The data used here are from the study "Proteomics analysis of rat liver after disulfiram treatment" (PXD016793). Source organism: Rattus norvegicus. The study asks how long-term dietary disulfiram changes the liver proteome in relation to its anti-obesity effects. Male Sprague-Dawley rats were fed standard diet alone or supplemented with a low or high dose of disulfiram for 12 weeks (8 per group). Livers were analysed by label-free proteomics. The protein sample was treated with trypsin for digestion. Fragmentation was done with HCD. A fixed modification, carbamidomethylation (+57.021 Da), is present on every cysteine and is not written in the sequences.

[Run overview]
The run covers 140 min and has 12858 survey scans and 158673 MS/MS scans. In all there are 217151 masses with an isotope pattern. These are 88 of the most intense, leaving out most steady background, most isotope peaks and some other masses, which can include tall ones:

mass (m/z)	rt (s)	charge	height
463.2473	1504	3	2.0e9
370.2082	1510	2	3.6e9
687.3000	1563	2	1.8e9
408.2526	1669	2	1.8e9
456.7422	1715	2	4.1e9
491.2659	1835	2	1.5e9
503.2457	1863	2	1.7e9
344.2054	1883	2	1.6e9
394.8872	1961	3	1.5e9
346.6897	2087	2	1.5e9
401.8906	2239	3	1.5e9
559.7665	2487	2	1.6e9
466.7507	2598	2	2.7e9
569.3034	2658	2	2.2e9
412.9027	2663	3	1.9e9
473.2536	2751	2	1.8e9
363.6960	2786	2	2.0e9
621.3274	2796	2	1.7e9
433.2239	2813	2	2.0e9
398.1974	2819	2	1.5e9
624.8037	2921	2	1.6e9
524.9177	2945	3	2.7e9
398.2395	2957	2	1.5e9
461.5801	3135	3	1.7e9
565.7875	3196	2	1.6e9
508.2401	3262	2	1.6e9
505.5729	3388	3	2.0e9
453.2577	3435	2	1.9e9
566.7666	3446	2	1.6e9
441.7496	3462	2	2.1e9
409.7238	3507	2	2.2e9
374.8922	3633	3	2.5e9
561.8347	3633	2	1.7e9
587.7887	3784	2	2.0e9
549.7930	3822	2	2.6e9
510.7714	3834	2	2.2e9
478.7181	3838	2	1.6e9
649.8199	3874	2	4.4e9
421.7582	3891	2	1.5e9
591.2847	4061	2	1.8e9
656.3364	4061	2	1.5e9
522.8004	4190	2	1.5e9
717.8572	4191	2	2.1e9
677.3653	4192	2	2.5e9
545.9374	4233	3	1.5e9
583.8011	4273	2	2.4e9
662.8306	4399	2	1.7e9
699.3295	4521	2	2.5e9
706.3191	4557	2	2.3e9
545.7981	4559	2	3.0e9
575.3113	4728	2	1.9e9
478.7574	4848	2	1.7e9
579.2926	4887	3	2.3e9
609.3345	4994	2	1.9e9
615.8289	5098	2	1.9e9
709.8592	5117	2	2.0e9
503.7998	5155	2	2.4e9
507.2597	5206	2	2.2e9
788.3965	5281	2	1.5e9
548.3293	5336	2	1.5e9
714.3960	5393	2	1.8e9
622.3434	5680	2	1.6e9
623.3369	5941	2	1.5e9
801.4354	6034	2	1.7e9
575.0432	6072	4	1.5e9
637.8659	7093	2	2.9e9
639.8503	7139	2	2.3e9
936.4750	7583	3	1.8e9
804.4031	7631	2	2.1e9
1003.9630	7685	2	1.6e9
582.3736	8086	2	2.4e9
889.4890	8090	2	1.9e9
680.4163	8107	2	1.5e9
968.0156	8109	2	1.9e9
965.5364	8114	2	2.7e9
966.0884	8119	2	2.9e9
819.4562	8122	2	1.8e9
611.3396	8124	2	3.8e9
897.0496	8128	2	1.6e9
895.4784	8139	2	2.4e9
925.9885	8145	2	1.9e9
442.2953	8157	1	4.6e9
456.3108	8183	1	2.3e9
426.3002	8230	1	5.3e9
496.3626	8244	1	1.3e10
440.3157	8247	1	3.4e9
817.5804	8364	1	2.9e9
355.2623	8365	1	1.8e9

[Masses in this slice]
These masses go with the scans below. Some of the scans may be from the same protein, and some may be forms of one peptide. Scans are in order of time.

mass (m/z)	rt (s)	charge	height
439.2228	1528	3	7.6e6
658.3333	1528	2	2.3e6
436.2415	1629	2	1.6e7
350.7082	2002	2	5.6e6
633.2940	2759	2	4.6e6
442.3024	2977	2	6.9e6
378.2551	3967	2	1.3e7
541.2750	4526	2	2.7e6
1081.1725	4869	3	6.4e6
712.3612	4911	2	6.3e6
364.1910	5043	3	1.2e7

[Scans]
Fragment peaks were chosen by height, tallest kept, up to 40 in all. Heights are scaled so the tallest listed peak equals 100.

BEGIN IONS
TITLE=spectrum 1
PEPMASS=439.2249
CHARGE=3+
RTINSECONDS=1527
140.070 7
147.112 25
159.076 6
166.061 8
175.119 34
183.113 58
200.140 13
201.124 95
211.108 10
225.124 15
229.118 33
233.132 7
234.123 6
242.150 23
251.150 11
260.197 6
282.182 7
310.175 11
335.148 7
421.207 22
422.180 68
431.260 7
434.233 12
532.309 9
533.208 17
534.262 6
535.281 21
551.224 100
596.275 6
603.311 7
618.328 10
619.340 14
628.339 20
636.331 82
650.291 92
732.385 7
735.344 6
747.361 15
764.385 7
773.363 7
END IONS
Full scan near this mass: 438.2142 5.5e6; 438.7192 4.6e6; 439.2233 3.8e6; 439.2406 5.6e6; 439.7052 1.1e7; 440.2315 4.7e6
Assignment: TGHTAAGTSTNGLK
Posterior probability: 90%
From: N(4)-(Beta-N-acetylglucosaminyl)-L-asparaginase (Aga, P30919)
Peak identities: [(147.11, "y1+"), (159.08, "b2+"), (260.20, "y2+"), (310.18, "y6++"), (431.26, "y4+"), (532.31, "y5+"), (596.28, "b7+"), (619.34, "y6+")]
Probable second peptide in the scan: LQTTATSR/2 at m/z 439.24, with y1+ 175.12, b2+ 242.15, y4+ 434.23, y5+ 535.28, y6+ 636.33, y7+ 764.39

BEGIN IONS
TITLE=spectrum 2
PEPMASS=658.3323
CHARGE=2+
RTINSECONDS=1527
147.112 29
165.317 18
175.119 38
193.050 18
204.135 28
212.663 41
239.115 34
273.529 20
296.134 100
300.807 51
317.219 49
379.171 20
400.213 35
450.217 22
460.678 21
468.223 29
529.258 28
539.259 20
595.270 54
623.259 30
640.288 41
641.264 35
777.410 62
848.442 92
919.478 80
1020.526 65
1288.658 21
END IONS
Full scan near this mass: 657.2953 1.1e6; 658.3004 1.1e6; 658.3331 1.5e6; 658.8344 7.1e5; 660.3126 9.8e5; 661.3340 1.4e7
Assignment: TGHTAAGTSTNGLK
Posterior probability: 90%
From: N(4)-(Beta-N-acetylglucosaminyl)-L-asparaginase (Aga, P30919)
Peak identities: [(147.11, "y1+"), (239.12, "int(HT)"), (296.13, "b3+"), (317.22, "y3+"), (379.17, "b4-H2O+"), (450.22, "b5-H2O+"), (468.22, "b5+"), (539.26, "b6+"), (777.41, "y8+"), (848.44, "y9+"), (919.48, "y10+"), (1020.53, "y11+")]

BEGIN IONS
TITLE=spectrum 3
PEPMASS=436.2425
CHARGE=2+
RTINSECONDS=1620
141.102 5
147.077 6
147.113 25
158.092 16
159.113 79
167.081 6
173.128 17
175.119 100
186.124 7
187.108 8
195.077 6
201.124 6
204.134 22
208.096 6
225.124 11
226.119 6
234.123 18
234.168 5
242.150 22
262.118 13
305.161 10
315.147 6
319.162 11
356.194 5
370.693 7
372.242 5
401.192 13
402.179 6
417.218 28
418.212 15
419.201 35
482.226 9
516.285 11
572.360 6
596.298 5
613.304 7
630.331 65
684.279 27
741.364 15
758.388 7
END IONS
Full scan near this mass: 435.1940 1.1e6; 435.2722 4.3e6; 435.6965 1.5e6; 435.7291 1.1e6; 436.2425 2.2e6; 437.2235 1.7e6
Assignment: LQNVGNAR
Posterior probability: 99%
From: Starch-binding domain-containing protein 1 (Stbd1, Q5FVN1)
Peak identities: [(158.09, "y1-NH3+"), (175.12, "y1+"), (225.12, "b2-NH3+"), (242.15, "b2+"), (356.19, "b3+"), (417.22, "y4+"), (516.29, "y5+"), (613.30, "y6-NH3+"), (630.33, "y6+"), (741.36, "y7-NH3+"), (758.39, "y7+")]

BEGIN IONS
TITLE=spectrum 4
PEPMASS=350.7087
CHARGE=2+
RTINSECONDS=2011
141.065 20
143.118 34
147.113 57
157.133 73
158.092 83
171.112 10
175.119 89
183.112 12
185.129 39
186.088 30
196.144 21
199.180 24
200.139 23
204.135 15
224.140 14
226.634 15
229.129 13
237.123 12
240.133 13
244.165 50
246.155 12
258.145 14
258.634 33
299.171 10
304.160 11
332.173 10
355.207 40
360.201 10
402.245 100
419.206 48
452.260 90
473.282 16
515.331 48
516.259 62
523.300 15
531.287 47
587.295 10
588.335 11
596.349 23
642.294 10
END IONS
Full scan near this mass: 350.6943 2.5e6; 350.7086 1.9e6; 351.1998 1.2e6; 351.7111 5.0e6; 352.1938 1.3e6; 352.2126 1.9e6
Assignment: NAIGVAR
Posterior probability: 35%
From: N(4)-(Beta-N-acetylglucosaminyl)-L-asparaginase (Aga, P30919), if the peptide is right
Peak identities: [(158.09, "a2+"), (175.12, "y1+"), (186.09, "b2+"), (229.13, "y2-NH3+"), (246.16, "y2+"), (299.17, "b3+"), (402.25, "y4+"), (515.33, "y5+")]

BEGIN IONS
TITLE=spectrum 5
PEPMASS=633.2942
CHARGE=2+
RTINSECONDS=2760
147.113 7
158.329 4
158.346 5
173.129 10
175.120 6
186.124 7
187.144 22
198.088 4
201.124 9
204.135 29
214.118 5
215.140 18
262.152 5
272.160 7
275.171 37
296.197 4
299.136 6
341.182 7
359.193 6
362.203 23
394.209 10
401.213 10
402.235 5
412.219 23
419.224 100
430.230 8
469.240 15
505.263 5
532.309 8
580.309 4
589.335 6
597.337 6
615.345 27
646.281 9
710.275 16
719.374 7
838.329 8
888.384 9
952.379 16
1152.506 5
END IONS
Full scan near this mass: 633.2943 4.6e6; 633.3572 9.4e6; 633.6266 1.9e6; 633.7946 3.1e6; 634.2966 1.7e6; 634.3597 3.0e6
Assignment: LSLNQGM[Oxidation]DESR
Posterior probability: 99%
From: Starch-binding domain-containing protein 1 (Stbd1, Q5FVN1)
Peak identities: [(173.13, "a2+"), (175.12, "y1+"), (201.12, "b2+"), (262.15, "y2+"), (296.20, "b3-H2O+"), (646.28, "y6-CH4SO+"), (710.28, "y6+"), (838.33, "y7+"), (888.38, "y8-CH4SO+"), (952.38, "y8+"), (1152.51, "y10+")]

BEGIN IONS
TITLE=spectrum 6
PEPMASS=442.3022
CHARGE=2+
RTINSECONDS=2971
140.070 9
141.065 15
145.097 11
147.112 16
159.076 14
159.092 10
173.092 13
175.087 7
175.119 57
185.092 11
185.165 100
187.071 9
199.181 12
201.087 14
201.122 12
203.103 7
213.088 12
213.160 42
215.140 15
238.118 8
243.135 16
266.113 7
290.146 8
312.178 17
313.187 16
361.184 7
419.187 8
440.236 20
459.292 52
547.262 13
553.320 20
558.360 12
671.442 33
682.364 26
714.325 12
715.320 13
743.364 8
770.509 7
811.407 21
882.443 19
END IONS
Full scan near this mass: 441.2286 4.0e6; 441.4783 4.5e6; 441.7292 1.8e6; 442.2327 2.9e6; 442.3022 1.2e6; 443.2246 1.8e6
Assignment: IVLVPSKK
Posterior probability: 99%
From: Sterol 26-hydroxylase, mitochondrial (Cyp27a1, P17178)
Peak identities: [(147.11, "y1+"), (185.17, "a2+"), (213.16, "b2+"), (313.19, "int(PSK)"), (459.29, "y4+"), (558.36, "y5+"), (671.44, "y6+"), (770.51, "y7+")]
Probable second peptide in the scan: VLETAEEIQHR/3 at m/z 442.23, with y1+ 175.12, y2+ 312.18, y3+ 440.24, y4+ 553.32, y5+ 682.36, y6+ 811.41, y7+ 882.44

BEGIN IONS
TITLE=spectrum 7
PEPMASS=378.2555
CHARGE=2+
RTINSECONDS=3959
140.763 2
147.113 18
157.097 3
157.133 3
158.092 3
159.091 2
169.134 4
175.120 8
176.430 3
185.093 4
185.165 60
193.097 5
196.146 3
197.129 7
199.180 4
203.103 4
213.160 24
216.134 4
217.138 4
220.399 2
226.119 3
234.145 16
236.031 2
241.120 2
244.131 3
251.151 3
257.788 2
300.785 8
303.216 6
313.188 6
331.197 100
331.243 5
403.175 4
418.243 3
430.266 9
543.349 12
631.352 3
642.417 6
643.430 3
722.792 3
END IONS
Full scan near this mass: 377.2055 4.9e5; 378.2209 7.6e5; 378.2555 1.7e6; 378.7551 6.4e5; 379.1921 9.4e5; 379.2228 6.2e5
Against scan 6, the neutral mass is about 128.09 Da lighter. Recurring here: scan 6's b2+ and y1+. Shifted by that mass: scan 6's y4+ to 331.20 (y3+ here), y5+ to 430.27 (y4+ here), y6+ to 543.35 (y5+ here), y7+ to 642.42 (y6+ here).
Assignment: IVLVPSK
Posterior probability: 99%
From: Sterol 26-hydroxylase, mitochondrial (Cyp27a1, P17178)
Peak identities: [(147.11, "y1+"), (157.10, "int(PS-CO)"), (169.13, "int(VP-CO)"), (185.09, "int(PS)"), (185.17, "a2+"), (197.13, "int(VP)"), (213.16, "b2+"), (216.13, "y2-H2O+"), (234.15, "y2+"), (313.19, "y3-H2O+"), (331.20, "y3+"), (430.27, "y4+"), (543.35, "y5+"), (642.42, "y6+")]

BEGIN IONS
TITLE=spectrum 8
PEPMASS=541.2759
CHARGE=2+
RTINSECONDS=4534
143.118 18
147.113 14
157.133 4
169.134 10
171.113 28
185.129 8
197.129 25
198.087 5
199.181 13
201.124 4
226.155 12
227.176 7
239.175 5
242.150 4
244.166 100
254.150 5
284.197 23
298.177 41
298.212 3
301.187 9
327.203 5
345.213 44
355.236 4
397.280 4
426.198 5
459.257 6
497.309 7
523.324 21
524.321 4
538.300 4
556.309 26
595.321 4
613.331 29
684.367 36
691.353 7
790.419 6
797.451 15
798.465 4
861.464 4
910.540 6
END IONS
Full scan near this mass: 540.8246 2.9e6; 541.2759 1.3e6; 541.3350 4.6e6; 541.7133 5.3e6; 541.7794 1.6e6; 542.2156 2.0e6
Assignment: GPHVDM[Oxidation]KGPK
Posterior probability: 60%
From: AHNAK nucleoprotein 2 (Ahnak2, A0A8I6AAE1), if the peptide is right
Peak identities: [(147.11, "y1+"), (226.16, "y2-H2O+"), (244.17, "y2+"), (301.19, "y3+"), (691.35, "y6+"), (790.42, "y7+")]

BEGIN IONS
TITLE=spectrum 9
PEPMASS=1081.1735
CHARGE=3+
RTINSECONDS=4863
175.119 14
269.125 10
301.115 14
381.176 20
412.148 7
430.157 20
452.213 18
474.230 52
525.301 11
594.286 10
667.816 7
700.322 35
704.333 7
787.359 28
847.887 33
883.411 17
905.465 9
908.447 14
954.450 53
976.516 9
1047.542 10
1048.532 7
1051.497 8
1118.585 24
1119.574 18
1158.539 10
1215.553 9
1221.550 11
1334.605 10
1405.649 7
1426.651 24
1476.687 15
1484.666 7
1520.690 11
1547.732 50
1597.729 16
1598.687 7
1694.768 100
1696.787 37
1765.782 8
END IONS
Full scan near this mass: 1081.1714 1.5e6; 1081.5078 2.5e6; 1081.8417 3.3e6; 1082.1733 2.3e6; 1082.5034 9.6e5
Assignment: DGGAEPLKDAPPGEAAAPGGGPGGGGSGGLSPEPSDR
Posterior probability: 90%
From: Starch-binding domain-containing protein 1 (Stbd1, Q5FVN1)
Peak identities: [(175.12, "y1+"), (269.13, "int(PGGG)"), (301.12, "b4+"), (381.18, "int(DAPP)"), (412.15, "b5-H2O+"), (430.16, "b5+"), (452.21, "int(PPGEA)"), (474.23, "y4+"), (525.30, "int(PLKDA)"), (594.29, "b13-H2O++"), (667.82, "b14++"), (700.32, "y6+"), (787.36, "y7+"), (847.89, "y20++"), (883.41, "b9+"), (954.45, "b10+"), (1051.50, "b11+"), (1158.54, "y12+"), (1215.55, "y13+"), (1334.61, "b14+"), (1405.65, "b15+"), (1426.65, "y16+"), (1476.69, "b16+"), (1547.73, "b17+"), (1597.73, "y19+"), (1694.77, "y20+"), (1765.78, "y21+")]

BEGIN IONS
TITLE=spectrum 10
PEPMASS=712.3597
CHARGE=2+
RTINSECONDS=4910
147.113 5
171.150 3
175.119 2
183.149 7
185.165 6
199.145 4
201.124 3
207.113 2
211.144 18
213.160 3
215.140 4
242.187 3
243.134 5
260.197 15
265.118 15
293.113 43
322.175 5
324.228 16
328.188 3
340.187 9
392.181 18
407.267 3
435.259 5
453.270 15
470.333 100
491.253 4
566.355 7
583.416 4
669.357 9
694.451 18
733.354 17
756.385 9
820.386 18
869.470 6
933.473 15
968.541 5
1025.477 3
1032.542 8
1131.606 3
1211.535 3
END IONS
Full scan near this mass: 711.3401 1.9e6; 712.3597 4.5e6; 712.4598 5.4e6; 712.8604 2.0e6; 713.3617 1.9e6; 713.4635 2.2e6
Assignment: YEVVLSPGM[Oxidation]GEVK
Posterior probability: 99%
From: Sterol 26-hydroxylase, mitochondrial (Cyp27a1, P17178)
Peak identities: [(147.11, "y1+"), (265.12, "a2+"), (293.11, "b2+"), (328.19, "int(EVV)"), (392.18, "b3+"), (491.25, "b4+"), (669.36, "y7-CH4SO+"), (733.35, "y7+"), (756.39, "y8-CH4SO+"), (820.39, "y8+"), (869.47, "y9-CH4SO+"), (933.47, "y9+"), (968.54, "y10-CH4SO+"), (1032.54, "y10+"), (1131.61, "y11+")]

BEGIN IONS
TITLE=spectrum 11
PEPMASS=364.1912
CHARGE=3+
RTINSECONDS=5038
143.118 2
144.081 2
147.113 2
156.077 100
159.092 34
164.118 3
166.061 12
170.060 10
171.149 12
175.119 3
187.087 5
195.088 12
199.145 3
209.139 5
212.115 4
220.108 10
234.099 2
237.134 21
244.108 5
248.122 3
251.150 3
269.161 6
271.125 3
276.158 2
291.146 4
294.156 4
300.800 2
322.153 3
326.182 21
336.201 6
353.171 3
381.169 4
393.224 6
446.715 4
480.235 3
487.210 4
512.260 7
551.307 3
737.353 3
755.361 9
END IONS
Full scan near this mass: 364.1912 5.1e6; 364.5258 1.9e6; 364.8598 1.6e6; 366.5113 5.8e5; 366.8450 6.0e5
Assignment: VVHGWWGIH
Posterior probability: 99%
From: Starch-binding domain-containing protein 1 (Stbd1, Q5FVN1)
Peak identities: [(156.08, "y1+"), (159.09, "W immonium"), (171.15, "a2+"), (195.09, "int(HG)"), (199.15, "b2+"), (209.14, "int(VH-CO)"), (237.13, "int(VH)"), (244.11, "int(GW)"), (251.15, "y2-H2O+"), (269.16, "y2+"), (294.16, "int(VHG)"), (326.18, "y3+"), (336.20, "b3+"), (381.17, "int(HGW)"), (393.22, "b4+"), (446.72, "y7++"), (480.24, "int(VHGW)"), (487.21, "int(GWWG)"), (512.26, "y4+"), (755.36, "y6+")]

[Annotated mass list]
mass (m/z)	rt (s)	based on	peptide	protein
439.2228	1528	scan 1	TGHTAAGTSTNGLK	Aga
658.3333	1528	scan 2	TGHTAAGTSTNGLK	Aga
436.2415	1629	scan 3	LQNVGNAR	Stbd1
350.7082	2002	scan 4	NAIGVAR (only a guess)	Aga, if the peptide is right
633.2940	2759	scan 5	LSLNQGM[Oxidation]DESR	Stbd1
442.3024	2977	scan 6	IVLVPSKK	Cyp27a1
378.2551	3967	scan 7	IVLVPSK	Cyp27a1
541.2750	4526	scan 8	GPHVDM[Oxidation]KGPK (uncertain)	Ahnak2, if the peptide is right
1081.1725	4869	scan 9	DGGAEPLKDAPPGEAAAPGGGPGGGGSGGLSPEPSDR	Stbd1
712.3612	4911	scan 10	YEVVLSPGM[Oxidation]GEVK	Cyp27a1
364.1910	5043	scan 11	VVHGWWGIH	Stbd1

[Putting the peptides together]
- Scans 3, 5, 9 and 11: 4 peptides of Starch-binding domain-containing protein 1 (Stbd1, Q5FVN1). These scans cover residues 33-69, 101-108, 207-217 and 325-333 of its 333 residues.
- Scans 6, 7 and 10: 3 peptides of Sterol 26-hydroxylase, mitochondrial (Cyp27a1, P17178). These scans cover residues 500-512 and 517-524 of its 533 residues.